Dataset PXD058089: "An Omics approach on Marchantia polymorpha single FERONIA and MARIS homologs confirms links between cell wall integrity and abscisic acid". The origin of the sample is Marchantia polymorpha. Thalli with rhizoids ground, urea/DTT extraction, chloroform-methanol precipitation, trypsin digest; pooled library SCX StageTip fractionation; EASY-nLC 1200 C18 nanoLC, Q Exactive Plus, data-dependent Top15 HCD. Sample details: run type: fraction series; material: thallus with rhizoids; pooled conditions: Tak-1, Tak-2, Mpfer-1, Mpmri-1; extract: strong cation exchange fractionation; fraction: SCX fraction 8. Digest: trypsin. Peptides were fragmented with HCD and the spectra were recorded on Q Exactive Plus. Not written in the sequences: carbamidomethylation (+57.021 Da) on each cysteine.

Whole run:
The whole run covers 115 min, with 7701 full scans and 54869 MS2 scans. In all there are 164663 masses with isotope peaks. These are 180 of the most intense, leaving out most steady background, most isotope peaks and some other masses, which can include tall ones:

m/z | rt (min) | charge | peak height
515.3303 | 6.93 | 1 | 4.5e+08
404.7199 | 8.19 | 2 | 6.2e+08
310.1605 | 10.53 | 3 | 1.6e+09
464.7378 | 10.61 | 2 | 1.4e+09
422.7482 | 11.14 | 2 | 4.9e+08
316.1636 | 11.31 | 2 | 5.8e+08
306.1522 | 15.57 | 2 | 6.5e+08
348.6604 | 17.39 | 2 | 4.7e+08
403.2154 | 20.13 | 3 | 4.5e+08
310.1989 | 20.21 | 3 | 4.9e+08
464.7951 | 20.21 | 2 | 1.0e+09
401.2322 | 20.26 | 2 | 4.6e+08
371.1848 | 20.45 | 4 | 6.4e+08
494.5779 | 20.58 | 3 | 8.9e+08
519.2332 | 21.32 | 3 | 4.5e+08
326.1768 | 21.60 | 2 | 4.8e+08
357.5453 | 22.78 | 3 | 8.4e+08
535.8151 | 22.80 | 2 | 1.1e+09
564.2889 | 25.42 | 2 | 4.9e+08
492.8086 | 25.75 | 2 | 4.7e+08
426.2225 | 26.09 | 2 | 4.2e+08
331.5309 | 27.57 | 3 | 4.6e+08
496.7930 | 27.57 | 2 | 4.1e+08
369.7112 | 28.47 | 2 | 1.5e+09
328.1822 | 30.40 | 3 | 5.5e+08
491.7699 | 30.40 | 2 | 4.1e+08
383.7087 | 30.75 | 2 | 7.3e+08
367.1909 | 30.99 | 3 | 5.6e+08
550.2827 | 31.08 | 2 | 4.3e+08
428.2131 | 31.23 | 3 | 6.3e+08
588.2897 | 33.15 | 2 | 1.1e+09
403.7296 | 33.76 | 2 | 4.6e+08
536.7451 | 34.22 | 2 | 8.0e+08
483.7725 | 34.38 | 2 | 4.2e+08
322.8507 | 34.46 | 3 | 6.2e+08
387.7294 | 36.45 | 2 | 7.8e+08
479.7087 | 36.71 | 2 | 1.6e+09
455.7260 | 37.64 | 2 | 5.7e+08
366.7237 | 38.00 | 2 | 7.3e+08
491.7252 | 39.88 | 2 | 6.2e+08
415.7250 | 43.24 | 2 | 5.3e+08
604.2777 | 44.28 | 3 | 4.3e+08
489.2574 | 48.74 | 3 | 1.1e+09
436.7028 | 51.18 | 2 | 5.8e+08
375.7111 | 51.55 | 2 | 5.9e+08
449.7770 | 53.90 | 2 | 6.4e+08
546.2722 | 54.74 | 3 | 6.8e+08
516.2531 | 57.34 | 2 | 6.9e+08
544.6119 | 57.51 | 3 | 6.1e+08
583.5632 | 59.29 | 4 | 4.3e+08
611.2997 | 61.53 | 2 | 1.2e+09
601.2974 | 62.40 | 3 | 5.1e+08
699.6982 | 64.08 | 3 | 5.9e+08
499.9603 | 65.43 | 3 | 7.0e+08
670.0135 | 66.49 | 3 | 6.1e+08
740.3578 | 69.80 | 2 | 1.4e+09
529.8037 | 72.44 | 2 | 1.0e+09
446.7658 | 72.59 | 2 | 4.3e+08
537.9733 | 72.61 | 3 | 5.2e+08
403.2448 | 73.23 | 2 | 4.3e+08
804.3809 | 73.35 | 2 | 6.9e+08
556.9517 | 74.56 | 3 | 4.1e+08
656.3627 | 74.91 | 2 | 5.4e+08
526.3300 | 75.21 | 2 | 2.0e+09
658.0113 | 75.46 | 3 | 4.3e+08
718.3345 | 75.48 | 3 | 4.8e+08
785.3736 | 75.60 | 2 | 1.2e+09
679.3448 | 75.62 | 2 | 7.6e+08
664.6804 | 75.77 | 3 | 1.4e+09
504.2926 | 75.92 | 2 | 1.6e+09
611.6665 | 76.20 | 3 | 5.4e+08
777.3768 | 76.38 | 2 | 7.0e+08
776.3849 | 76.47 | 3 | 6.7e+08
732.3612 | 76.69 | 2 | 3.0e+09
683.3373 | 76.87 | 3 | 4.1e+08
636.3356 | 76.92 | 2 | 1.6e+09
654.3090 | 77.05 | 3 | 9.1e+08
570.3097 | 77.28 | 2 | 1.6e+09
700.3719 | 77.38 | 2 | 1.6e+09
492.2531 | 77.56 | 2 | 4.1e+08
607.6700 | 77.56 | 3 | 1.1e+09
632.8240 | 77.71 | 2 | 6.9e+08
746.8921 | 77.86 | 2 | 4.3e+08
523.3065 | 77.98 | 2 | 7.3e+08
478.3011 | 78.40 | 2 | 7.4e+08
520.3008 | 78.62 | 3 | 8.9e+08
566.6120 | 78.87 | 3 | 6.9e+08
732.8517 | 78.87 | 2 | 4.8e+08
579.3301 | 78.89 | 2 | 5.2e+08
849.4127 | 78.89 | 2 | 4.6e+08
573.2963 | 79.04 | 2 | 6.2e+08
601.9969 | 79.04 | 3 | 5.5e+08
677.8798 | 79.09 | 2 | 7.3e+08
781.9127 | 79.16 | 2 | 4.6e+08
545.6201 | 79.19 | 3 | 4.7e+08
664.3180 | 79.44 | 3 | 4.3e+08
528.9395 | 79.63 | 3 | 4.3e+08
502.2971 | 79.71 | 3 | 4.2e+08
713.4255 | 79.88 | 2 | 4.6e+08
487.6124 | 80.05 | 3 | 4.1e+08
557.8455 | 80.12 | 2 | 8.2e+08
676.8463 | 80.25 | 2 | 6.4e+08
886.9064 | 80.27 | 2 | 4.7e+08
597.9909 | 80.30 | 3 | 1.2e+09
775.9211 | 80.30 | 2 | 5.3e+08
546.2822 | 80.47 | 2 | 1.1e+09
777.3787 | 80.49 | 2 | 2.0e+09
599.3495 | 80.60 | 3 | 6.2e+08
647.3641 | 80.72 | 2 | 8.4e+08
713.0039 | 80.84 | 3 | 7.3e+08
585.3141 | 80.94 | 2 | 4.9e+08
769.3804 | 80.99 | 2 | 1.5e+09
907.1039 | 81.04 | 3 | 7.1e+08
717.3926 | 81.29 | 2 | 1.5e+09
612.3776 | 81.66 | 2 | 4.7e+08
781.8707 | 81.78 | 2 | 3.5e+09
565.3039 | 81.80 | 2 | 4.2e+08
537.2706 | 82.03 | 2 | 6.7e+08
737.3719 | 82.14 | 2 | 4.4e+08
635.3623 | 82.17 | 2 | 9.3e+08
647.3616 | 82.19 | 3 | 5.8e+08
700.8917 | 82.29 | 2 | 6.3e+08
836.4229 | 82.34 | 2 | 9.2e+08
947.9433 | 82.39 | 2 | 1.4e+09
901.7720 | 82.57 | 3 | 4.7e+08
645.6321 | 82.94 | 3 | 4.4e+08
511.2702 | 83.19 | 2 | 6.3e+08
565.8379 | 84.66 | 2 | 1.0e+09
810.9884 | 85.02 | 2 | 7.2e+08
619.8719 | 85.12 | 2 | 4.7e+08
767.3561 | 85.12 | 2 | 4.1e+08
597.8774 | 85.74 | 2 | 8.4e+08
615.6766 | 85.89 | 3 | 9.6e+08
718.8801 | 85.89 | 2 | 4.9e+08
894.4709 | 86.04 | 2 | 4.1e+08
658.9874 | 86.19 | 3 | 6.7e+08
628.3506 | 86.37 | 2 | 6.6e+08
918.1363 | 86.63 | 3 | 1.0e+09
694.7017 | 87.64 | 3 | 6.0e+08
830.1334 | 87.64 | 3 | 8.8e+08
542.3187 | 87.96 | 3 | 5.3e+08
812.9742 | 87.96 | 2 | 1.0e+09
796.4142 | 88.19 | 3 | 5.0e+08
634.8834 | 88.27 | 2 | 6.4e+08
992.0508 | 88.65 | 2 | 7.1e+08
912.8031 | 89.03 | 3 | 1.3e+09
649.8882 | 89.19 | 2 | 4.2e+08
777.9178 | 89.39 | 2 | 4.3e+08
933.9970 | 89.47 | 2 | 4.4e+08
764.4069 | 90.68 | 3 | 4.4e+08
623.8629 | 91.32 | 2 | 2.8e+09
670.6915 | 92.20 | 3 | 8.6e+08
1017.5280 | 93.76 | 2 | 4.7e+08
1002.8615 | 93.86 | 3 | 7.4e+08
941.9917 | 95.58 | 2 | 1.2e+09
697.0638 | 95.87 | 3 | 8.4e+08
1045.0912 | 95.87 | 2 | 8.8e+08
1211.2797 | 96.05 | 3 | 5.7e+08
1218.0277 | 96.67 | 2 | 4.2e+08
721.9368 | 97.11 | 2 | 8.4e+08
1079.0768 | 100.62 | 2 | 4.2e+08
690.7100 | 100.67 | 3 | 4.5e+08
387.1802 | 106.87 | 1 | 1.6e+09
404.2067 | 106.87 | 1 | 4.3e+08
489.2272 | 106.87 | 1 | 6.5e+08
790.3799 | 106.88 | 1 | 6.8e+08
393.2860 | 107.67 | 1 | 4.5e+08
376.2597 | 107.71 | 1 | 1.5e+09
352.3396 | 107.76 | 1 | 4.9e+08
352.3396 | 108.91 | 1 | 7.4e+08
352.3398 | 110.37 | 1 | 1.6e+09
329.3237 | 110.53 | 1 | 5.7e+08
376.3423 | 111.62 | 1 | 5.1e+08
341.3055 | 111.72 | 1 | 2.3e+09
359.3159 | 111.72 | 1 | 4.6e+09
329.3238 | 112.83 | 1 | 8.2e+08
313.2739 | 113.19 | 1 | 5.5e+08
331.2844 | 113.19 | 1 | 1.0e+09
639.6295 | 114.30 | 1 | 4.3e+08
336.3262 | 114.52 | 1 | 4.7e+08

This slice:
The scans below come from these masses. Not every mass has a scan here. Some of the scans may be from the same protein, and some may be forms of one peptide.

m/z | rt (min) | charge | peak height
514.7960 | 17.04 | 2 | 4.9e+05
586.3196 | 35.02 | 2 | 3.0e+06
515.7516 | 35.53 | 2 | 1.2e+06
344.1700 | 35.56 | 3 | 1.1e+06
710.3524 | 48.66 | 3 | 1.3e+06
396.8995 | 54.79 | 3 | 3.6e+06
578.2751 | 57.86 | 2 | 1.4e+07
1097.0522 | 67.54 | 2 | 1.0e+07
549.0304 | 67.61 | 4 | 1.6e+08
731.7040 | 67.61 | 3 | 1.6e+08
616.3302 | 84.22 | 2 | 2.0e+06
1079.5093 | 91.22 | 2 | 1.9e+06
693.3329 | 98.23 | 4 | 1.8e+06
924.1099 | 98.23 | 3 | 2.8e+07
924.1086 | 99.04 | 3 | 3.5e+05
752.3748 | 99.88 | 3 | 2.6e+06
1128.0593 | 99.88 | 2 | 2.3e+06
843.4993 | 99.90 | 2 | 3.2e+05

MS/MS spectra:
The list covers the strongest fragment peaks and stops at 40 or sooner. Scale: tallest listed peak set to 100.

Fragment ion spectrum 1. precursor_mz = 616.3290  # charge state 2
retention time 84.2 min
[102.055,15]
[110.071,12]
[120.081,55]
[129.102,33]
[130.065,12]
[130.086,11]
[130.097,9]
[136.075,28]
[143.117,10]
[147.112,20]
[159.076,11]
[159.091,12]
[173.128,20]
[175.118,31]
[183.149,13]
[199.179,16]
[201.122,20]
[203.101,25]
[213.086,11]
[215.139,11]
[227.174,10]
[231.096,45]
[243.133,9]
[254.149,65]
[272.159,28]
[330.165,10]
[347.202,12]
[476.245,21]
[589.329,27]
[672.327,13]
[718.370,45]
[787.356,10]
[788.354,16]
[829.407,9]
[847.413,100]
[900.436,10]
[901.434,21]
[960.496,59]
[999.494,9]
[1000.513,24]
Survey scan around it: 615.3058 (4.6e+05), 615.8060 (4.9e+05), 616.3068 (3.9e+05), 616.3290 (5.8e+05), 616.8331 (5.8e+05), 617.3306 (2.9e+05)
Best candidate: ASLLEELEATR (confidence 99%)
Source protein: Uncharacterized protein (AXG93_1862s1210, A0A176W837)
Peak identities:
imm. E 102.055
b2+ 159.076
SL-CO internal 173.128
y1+ 175.118
LL-CO internal 199.179
SL internal 201.122
LE-CO internal 215.139
LL internal 227.174
LE internal 243.133
b3-H2O+ 254.149
b3+ 272.159
y3+ 347.202
y4+ 476.245
y5+ 589.329
y6+ 718.370
y7-H2O+ 829.407
y7+ 847.413
y8+ 960.496

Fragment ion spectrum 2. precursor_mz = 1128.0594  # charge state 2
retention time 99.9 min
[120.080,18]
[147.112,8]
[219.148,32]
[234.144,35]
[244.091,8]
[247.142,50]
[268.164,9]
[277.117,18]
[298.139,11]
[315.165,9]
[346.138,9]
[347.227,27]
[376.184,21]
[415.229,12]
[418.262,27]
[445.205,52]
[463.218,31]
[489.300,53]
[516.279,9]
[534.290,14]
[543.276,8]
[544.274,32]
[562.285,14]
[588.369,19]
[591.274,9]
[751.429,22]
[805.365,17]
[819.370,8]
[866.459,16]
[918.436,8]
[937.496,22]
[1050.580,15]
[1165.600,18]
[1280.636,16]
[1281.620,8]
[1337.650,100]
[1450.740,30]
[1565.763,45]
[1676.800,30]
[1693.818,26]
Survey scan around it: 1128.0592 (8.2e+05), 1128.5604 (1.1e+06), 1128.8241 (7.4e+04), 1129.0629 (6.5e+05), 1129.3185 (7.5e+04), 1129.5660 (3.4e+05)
Best candidate: VFESVQDLGDDLADYVAALSK (confidence 99%)
Source protein: 6-phosphogluconolactonase (AXG93_1881s1220, A0A176W5F0)
Peak identities:
imm. F 120.080
y1+ 147.112
a2+ 219.148
y2+ 234.144
QD internal 244.091
b2+ 247.142
FE internal 277.117
SVQ internal 315.165
y3+ 347.227
b3+ 376.184
y4+ 418.262
b4-H2O+ 445.205
b4+ 463.218
y5+ 489.300
a5+ 534.290
b5-H2O+ 544.274
b5+ 562.285
y6+ 588.369
y7+ 751.429
b7+ 805.365
y8+ 866.459
y9+ 937.496
y10+ 1050.580
y11+ 1165.600
y12+ 1280.636
y13+ 1337.650
y14+ 1450.740
y15+ 1565.763
y16-NH3+ 1676.800
y16+ 1693.818

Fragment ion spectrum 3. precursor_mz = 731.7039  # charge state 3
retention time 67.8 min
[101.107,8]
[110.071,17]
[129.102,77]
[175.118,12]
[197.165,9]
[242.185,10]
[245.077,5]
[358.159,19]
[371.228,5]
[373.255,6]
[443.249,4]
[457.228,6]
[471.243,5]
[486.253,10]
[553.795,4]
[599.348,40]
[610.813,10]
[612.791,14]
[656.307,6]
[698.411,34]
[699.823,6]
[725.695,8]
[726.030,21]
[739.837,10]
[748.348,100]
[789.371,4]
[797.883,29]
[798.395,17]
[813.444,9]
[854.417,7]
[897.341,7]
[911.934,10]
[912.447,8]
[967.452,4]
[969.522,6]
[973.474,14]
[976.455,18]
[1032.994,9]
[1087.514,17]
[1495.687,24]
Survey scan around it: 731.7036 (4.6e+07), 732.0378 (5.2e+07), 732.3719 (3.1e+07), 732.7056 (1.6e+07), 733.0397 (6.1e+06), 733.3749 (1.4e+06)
Best candidate: KLEDIVPSSHNCDVPEVVR (confidence 99%)
Source protein: Translation initiation factor 5A C-terminal domain-containing protein (AXG93_2402s1310, A0A176VUV1)
Peak identities:
a1+ 101.107
imm. H 110.071
y1+ 175.118
b2+ 242.185
ED internal 245.077
LED internal 358.159
b3+ 371.228
y3+ 373.255
EDIV internal 457.228
LEDI internal 471.243
b4+ 486.253
b10++ 553.795
b5+ 599.348
b11++ 610.813
y10++ 612.791
y11++ 656.307
b6+ 698.411
y12++ 699.823
precursor-H2O+++ 725.695
precursor-NH3+++ 726.030
b13-NH3++ 739.837
b13++ 748.348
b14-NH3++ 789.371
b14++ 797.883
y7+ 813.444
y15++ 854.417
y16++ 911.934
y17-H2O++ 967.452
b9+ 969.522
y8+ 973.474
y17++ 976.455
y18++ 1032.994
y9+ 1087.514
b13+ 1495.687

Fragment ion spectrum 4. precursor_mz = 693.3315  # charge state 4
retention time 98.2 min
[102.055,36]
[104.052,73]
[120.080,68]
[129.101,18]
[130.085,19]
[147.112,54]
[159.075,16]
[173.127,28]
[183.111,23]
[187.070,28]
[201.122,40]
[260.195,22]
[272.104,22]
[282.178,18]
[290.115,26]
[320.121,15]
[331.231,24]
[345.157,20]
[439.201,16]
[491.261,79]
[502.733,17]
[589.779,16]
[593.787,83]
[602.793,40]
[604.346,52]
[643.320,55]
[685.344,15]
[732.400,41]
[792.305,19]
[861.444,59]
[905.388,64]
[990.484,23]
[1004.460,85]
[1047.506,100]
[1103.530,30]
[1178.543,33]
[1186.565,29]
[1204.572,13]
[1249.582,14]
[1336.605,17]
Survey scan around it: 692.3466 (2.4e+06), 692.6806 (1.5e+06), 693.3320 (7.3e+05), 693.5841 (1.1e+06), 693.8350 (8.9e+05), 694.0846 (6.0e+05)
Best candidate: DGFGDGKDLVVTVMSAMGEEQICALK (confidence 99%)
Source protein: Translation initiation factor 5A C-terminal domain-containing protein (AXG93_2402s1310, A0A176VUV1)
Peak identities:
imm. E 102.055
imm. M 104.052
imm. F 120.080
y1-H2O+ 129.101
y1-NH3+ 130.085
y1+ 147.112
SA internal 159.075
VT-CO internal 173.127
VT-H2O internal 183.111
GE internal 187.070
VT internal 201.122
y2+ 260.195
MSA-H2O internal 272.104
MSA internal 290.115
b3+ 320.121
y3+ 331.231
ICA internal 345.157
y4+ 491.261
b10++ 502.733
y10++ 589.779
b12-H2O++ 593.787
b12++ 602.793
y5+ 604.346
b13-H2O++ 643.320
y6+ 732.400
b8+ 792.305
y7+ 861.444
b9+ 905.388
y8+ 990.484
b10+ 1004.460
y9+ 1047.506
b11+ 1103.530
y10+ 1178.543
b12-H2O+ 1186.565
b12+ 1204.572
y11+ 1249.582
y12+ 1336.605

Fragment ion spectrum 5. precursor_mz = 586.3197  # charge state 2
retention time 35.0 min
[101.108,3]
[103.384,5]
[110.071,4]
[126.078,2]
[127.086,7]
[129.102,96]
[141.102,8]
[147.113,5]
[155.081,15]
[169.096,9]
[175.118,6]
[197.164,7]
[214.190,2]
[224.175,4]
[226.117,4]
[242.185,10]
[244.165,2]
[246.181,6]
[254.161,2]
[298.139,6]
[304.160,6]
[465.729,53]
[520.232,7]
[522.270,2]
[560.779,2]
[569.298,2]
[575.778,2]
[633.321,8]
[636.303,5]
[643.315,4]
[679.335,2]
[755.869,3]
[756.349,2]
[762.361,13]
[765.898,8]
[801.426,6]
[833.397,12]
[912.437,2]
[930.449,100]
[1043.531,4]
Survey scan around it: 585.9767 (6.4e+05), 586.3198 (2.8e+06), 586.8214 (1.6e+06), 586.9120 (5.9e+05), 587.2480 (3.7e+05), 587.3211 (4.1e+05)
Best candidate: KIPAELSEER (confidence 99%)
Source protein: RING-type domain-containing protein (AXG93_1335s1190, A0A176W6E4)
Peak identities:
a1+ 101.108
PA-CO internal 141.102
PA internal 169.096
y1+ 175.118
a2+ 214.190
b2-H2O+ 224.175
b2+ 242.185
PAE internal 298.139
y2+ 304.160
y8++ 465.729
y4+ 520.232
y9++ 522.270
y5+ 633.321
y6+ 762.361
y7+ 833.397
y8-H2O+ 912.437
y8+ 930.449
y9+ 1043.531

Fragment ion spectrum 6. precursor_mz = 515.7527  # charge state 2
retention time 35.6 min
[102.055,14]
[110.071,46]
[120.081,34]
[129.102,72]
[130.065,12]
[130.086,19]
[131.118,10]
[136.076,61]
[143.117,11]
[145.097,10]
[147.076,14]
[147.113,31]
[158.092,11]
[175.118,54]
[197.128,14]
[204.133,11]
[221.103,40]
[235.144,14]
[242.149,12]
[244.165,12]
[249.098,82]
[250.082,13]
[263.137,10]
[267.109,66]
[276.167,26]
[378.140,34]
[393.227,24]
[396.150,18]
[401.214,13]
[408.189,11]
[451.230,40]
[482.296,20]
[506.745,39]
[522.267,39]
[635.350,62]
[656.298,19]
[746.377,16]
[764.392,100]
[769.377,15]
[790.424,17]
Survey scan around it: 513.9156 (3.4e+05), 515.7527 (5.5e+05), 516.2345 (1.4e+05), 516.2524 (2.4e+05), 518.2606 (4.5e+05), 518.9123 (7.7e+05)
Best candidate: EHELEAFR (confidence 99%)
Source protein: Uncharacterized protein (AXG93_1862s1210, A0A176W837)
Peak identities:
a1+ 102.055
imm. H 110.071
imm. F 120.081
y1-NH3+ 158.092
y1+ 175.118
b2-H2O+ 249.098
b2+ 267.109
b3-H2O+ 378.140
y3+ 393.227
b3+ 396.150
y7++ 451.230
precursor-H2O++ 506.745
y4+ 522.267
y5+ 635.350
y6-H2O+ 746.377
y6+ 764.392

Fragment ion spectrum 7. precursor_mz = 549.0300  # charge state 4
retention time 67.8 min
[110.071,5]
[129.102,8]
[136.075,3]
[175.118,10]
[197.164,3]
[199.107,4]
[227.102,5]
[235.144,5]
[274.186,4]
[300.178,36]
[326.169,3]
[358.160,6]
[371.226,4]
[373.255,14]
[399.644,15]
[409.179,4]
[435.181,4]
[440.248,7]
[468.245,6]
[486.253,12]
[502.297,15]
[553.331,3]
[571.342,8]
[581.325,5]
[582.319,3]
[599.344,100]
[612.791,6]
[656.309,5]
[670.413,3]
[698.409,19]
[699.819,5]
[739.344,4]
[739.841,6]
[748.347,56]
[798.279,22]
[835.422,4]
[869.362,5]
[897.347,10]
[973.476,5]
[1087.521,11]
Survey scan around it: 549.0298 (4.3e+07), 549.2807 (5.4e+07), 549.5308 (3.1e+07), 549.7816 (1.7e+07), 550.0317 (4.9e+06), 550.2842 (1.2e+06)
Same neutral mass as scan 3, in a different charge state and at about the same time. Shared peaks include that scan's b13++, y1+, y3+, y8+, y9+, y10++, y11++ and y12++.
Best candidate: KLEDIVPSSHNCDVPEVVR (confidence 99%)
Source protein: Translation initiation factor 5A C-terminal domain-containing protein (AXG93_2402s1310, A0A176VUV1)
Peak identities:
imm. H 110.071
y1+ 175.118
PE-CO internal 199.107
PE internal 227.102
y2+ 274.186
b5++ 300.178
VPE internal 326.169
LED internal 358.160
b3+ 371.226
y3+ 373.255
PSSH internal 409.179
b4-H2O+ 468.245
b4+ 486.253
y4+ 502.297
a5+ 571.342
b5-H2O+ 581.325
b5-NH3+ 582.319
b5+ 599.344
y10++ 612.791
y11++ 656.309
a6+ 670.413
b6+ 698.409
y12++ 699.819
b13-H2O++ 739.344
b13-NH3++ 739.841
b13++ 748.347
y8+ 973.476
y9+ 1087.521

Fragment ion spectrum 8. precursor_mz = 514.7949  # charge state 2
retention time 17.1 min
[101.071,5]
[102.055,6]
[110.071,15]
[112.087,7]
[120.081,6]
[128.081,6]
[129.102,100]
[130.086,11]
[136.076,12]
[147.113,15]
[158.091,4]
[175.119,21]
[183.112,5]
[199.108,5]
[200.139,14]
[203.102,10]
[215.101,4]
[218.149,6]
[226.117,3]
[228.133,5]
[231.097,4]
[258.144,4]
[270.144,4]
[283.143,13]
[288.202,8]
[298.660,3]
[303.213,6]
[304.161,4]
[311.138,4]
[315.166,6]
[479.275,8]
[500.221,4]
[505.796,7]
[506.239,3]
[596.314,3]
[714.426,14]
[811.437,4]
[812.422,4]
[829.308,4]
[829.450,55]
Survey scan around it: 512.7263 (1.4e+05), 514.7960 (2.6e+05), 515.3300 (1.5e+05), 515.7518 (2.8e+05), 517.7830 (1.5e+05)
Best candidate: KADQLQGLR (confidence 30%); else KDAQLQGLR (confidence 10%)
Peak identities (top candidate):
imm. Q 101.071
imm. R-NH3 112.087
y1-NH3+ 158.091
y1+ 175.119
b2-NH3+ 183.112
b2+ 200.139
b5-NH3++ 270.144
y2+ 288.202
b3+ 315.166
y6+ 714.426
y7-H2O+ 811.437
y7-NH3+ 812.422
y7+ 829.450

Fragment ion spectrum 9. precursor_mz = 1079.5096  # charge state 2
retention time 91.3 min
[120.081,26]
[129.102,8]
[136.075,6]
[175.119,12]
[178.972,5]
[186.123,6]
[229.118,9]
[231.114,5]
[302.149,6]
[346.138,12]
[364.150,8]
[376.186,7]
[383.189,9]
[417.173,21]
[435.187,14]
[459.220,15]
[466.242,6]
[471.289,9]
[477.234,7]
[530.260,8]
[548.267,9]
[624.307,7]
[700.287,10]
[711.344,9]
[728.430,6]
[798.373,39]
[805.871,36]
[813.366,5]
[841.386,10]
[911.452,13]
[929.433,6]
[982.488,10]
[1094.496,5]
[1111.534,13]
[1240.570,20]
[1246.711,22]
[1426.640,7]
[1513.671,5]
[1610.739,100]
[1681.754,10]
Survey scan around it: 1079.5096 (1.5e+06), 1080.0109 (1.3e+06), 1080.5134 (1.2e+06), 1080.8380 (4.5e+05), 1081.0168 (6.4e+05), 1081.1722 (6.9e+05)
Best candidate: IDFTAPSWEEAISSGTGSFR (confidence 99%)
Source protein: Dirigent protein (Mp_6g09580, A0AAF6BQ99)
Peak identities:
imm. F 120.081
y1+ 175.119
b2+ 229.118
DFT-H2O internal 346.138
DFT internal 364.150
b3+ 376.186
DFTA internal 435.187
b4-H2O+ 459.220
y4+ 466.242
b4+ 477.234
b5-H2O+ 530.260
b5+ 548.267
y6+ 624.307
PSWEEA internal 700.287
y7+ 711.344
y8+ 798.373
y15++ 805.871
y16++ 841.386
y9+ 911.452
y10+ 982.488
y11-NH3+ 1094.496
y11+ 1111.534
y12+ 1240.570
y13+ 1426.640
y14+ 1513.671
y15+ 1610.739
y16+ 1681.754

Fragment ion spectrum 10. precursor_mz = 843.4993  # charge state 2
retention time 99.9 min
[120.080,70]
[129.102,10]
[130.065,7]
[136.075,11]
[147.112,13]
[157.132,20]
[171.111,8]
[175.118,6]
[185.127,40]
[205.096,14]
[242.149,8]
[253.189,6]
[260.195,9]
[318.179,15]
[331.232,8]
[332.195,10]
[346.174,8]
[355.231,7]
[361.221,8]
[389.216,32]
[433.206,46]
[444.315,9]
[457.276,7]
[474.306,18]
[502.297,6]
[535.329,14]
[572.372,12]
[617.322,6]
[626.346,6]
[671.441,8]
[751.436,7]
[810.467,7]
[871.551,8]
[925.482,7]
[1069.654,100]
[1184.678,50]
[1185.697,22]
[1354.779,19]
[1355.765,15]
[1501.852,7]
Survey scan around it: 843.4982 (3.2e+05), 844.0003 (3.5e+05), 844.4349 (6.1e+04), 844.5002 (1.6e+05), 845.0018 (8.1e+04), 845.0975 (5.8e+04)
Best candidate: ALFGLDPTSLVQLALK (confidence 99%)
Source protein: RING-type domain-containing protein (AXG93_1335s1190, A0A176W6E4)
Peak identities:
imm. F 120.080
y1-H2O+ 129.102
y1+ 147.112
a2+ 157.132
GL internal 171.111
b2+ 185.127
FG internal 205.096
QL internal 242.149
y2+ 260.195
LFG internal 318.179
y3+ 331.232
b3+ 332.195
a4+ 361.221
b4+ 389.216
FGLD internal 433.206
y4+ 444.315
a5+ 474.306
b5+ 502.297
y10++ 535.329
y5+ 572.372
b6+ 617.322
PTSLVQ internal 626.346
y6+ 671.441
y14++ 751.436
y8+ 871.551
y10+ 1069.654
y11+ 1184.678
y13+ 1354.779
y14+ 1501.852

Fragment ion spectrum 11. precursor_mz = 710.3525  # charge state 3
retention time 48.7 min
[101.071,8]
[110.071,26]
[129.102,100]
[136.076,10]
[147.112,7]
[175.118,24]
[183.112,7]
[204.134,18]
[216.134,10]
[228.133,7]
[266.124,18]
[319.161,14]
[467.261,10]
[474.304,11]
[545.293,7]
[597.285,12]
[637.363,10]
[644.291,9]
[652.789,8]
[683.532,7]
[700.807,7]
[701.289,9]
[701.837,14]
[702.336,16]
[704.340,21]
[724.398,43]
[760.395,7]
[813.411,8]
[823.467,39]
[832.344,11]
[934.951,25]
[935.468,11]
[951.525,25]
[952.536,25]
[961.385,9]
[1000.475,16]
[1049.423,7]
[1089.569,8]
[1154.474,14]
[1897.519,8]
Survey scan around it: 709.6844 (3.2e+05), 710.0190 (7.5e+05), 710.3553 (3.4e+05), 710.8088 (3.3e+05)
Best candidate: no confident match

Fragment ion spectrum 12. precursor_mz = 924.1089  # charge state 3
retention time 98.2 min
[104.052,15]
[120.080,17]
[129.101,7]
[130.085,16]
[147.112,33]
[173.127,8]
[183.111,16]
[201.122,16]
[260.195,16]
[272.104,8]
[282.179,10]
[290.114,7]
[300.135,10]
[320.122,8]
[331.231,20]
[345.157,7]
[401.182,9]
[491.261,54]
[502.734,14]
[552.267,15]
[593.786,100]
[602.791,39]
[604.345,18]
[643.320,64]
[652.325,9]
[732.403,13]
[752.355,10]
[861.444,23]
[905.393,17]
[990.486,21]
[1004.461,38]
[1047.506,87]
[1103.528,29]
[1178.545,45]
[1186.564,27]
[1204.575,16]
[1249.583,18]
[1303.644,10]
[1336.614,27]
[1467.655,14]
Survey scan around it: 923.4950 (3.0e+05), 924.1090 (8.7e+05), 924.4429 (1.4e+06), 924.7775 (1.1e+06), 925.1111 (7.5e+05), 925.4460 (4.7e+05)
Same neutral mass as scan 4, in a different charge state and at about the same time. Shared peaks include that scan's y5+, y6+, y7+, y8+, y9+, y10+, y11+ and y12+.
Best candidate: DGFGDGKDLVVTVMSAMGEEQICALK (confidence 99%)
Source protein: Translation initiation factor 5A C-terminal domain-containing protein (AXG93_2402s1310, A0A176VUV1)
Peak identities:
imm. M 104.052
imm. F 120.080
y1-H2O+ 129.101
y1-NH3+ 130.085
y1+ 147.112
VT-CO internal 173.127
VT-H2O internal 183.111
VT internal 201.122
y2+ 260.195
MSA-H2O internal 272.104
MSA internal 290.114
b3+ 320.122
y3+ 331.231
ICA internal 345.157
y4+ 491.261
b10++ 502.734
b11++ 552.267
b12-H2O++ 593.786
b12++ 602.791
y5+ 604.345
b13-H2O++ 643.320
b13++ 652.325
y6+ 732.403
b15-H2O++ 752.355
y7+ 861.444
b9+ 905.393
y8+ 990.486
b10+ 1004.461
y9+ 1047.506
b11+ 1103.528
y10+ 1178.545
b12-H2O+ 1186.564
b12+ 1204.575
y11+ 1249.583
b13+ 1303.644
y12+ 1336.614
y13+ 1467.655

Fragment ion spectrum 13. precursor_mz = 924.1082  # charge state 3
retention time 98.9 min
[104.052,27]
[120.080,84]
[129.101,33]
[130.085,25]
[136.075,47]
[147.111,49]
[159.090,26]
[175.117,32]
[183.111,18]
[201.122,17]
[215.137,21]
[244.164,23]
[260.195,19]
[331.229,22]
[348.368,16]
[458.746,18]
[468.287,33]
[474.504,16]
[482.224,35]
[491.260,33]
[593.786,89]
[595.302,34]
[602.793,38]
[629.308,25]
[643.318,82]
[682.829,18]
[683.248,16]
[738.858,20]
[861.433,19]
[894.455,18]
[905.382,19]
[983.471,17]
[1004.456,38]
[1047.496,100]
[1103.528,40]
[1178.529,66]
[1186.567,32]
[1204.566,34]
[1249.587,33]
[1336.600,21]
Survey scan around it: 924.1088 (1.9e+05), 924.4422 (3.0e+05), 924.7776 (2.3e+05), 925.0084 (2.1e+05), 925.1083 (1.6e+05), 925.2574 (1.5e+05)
Same precursor as scan 12. Recurring here: scan 12's y2+, y3+, y4+, y7+, y9+, y10+, y11+ and y12+.
Best candidate: DGFGDGKDLVVTVMSAMGEEQICALK (confidence 90%)
Source protein: Translation initiation factor 5A C-terminal domain-containing protein (AXG93_2402s1310, A0A176VUV1)
Peak identities:
imm. M 104.052
imm. F 120.080
y1-H2O+ 129.101
y1-NH3+ 130.085
y1+ 147.111
VT-H2O internal 183.111
VT internal 201.122
y2+ 260.195
y3+ 331.229
y4+ 491.260
b12-H2O++ 593.786
b12++ 602.793
b13-H2O++ 643.318
y7+ 861.433
b9+ 905.382
b10+ 1004.456
y9+ 1047.496
b11+ 1103.528
y10+ 1178.529
b12-H2O+ 1186.567
b12+ 1204.566
y11+ 1249.587
y12+ 1336.600

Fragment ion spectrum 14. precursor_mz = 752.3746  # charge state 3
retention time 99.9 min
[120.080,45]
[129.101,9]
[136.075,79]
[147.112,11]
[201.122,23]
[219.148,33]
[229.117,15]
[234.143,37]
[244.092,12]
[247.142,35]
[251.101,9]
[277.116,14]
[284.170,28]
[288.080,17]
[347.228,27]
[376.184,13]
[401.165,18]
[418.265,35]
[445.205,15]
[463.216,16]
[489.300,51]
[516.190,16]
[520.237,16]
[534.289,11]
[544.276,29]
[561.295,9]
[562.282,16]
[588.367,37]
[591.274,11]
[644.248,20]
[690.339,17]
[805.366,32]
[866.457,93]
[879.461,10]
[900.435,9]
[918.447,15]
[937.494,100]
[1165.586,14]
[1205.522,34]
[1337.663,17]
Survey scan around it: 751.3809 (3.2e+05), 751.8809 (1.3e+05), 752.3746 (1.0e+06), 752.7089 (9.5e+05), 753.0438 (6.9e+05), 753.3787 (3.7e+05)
The same neutral mass as scan 2, in a different charge state and at about the same time. Recurring here: that scan's y2+, y3+, y4+, y5+, y6+, y8+, y9+ and y13+.
Best candidate: VFESVQDLGDDLADYVAALSK (confidence 99%)
Source protein: 6-phosphogluconolactonase (AXG93_1881s1220, A0A176W5F0)
Peak identities:
imm. F 120.080
y1-H2O+ 129.101
imm. Y 136.075
y1+ 147.112
y4-NH3++ 201.122
a2+ 219.148
DL internal 229.117
y2+ 234.143
QD internal 244.092
b2+ 247.142
FE internal 277.116
GDD internal 288.080
y3+ 347.228
b3+ 376.184
DLGD internal 401.165
y4+ 418.265
b4-H2O+ 445.205
b4+ 463.216
y5+ 489.300
a5+ 534.289
b5-H2O+ 544.276
b5+ 562.282
y6+ 588.367
b6+ 690.339
b7+ 805.366
y8+ 866.457
b8-H2O+ 900.435
b8+ 918.447
y9+ 937.494
b11+ 1205.522
y13+ 1337.663

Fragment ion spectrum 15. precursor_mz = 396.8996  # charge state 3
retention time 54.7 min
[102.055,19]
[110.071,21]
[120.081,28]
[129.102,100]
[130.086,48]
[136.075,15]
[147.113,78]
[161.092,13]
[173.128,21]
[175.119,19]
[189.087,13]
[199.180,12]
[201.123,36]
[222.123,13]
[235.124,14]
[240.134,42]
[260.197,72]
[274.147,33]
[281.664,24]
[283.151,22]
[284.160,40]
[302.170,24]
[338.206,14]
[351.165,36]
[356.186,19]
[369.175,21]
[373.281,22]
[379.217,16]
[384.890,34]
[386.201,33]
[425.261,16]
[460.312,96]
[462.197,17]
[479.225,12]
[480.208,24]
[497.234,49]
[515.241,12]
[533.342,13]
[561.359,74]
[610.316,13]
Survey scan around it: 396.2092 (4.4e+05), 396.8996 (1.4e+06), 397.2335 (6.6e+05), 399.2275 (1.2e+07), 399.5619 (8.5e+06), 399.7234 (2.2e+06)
Best candidate: EKEQLTSLLK (confidence 99%)
Source protein: RING-type domain-containing protein (AXG93_1335s1190, A0A176W6E4)
Peak identities:
a1+ 102.055
y1-H2O+ 129.102
y1-NH3+ 130.086
y1+ 147.113
TS-CO internal 161.092
SL-CO internal 173.128
TS internal 189.087
SL internal 201.123
b2-H2O+ 240.134
y2+ 260.197
LTS-H2O internal 284.160
LTS internal 302.170
b6-H2O++ 356.186
b3-H2O+ 369.175
y3+ 373.281
KEQ internal 386.201
y4+ 460.312
b4-H2O+ 497.234
b4+ 515.241
y5+ 561.359
b5-H2O+ 610.316

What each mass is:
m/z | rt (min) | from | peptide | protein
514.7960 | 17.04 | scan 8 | KADQLQGLR (only a guess) | -
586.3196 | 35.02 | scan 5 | KIPAELSEER | RING-type domain-containing protein (A0A176W6E4)
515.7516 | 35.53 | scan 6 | EHELEAFR | Uncharacterized protein (A0A176W837)
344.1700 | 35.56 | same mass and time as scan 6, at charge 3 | EHELEAFR | Uncharacterized protein (A0A176W837)
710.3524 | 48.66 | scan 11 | no label | -
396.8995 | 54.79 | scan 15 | EKEQLTSLLK | RING-type domain-containing protein (A0A176W6E4)
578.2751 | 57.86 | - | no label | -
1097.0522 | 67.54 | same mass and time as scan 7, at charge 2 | KLEDIVPSSHNCDVPEVVR | Translation initiation factor 5A C-terminal domain-containing protein (A0A176VUV1)
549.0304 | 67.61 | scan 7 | KLEDIVPSSHNCDVPEVVR | Translation initiation factor 5A C-terminal domain-containing protein (A0A176VUV1)
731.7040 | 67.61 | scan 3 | KLEDIVPSSHNCDVPEVVR | Translation initiation factor 5A C-terminal domain-containing protein (A0A176VUV1)
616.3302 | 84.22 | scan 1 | ASLLEELEATR | Uncharacterized protein (A0A176W837)
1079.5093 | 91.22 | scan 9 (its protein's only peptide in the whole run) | IDFTAPSWEEAISSGTGSFR | Dirigent protein (A0AAF6BQ99) (rests on one peptide)
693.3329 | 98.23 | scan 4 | DGFGDGKDLVVTVMSAMGEEQICALK | Translation initiation factor 5A C-terminal domain-containing protein (A0A176VUV1)
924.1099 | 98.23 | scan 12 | DGFGDGKDLVVTVMSAMGEEQICALK | Translation initiation factor 5A C-terminal domain-containing protein (A0A176VUV1)
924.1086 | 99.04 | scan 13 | DGFGDGKDLVVTVMSAMGEEQICALK | Translation initiation factor 5A C-terminal domain-containing protein (A0A176VUV1)
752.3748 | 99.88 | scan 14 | VFESVQDLGDDLADYVAALSK | 6-phosphogluconolactonase (A0A176W5F0)
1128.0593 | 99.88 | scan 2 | VFESVQDLGDDLADYVAALSK | 6-phosphogluconolactonase (A0A176W5F0)
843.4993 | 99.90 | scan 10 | ALFGLDPTSLVQLALK | RING-type domain-containing protein (A0A176W6E4)

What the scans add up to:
- Scans 1 and 6: 2 peptides of Uncharacterized protein (AXG93_1862s1210, A0A176W837). These scans cover residues 451-458 and 1114-1124 of its 3466 residues.
- Scans 3, 4, 7, 12 and 13: 2 peptides of Translation initiation factor 5A C-terminal domain-containing protein (AXG93_2402s1310, A0A176VUV1). These scans cover residues 242-260 and 301-326 of its 332 residues.
- Scans 5, 10 and 15: 3 peptides of RING-type domain-containing protein (AXG93_1335s1190, A0A176W6E4). These scans cover residues 87-112 and 416-425 of its 511 residues.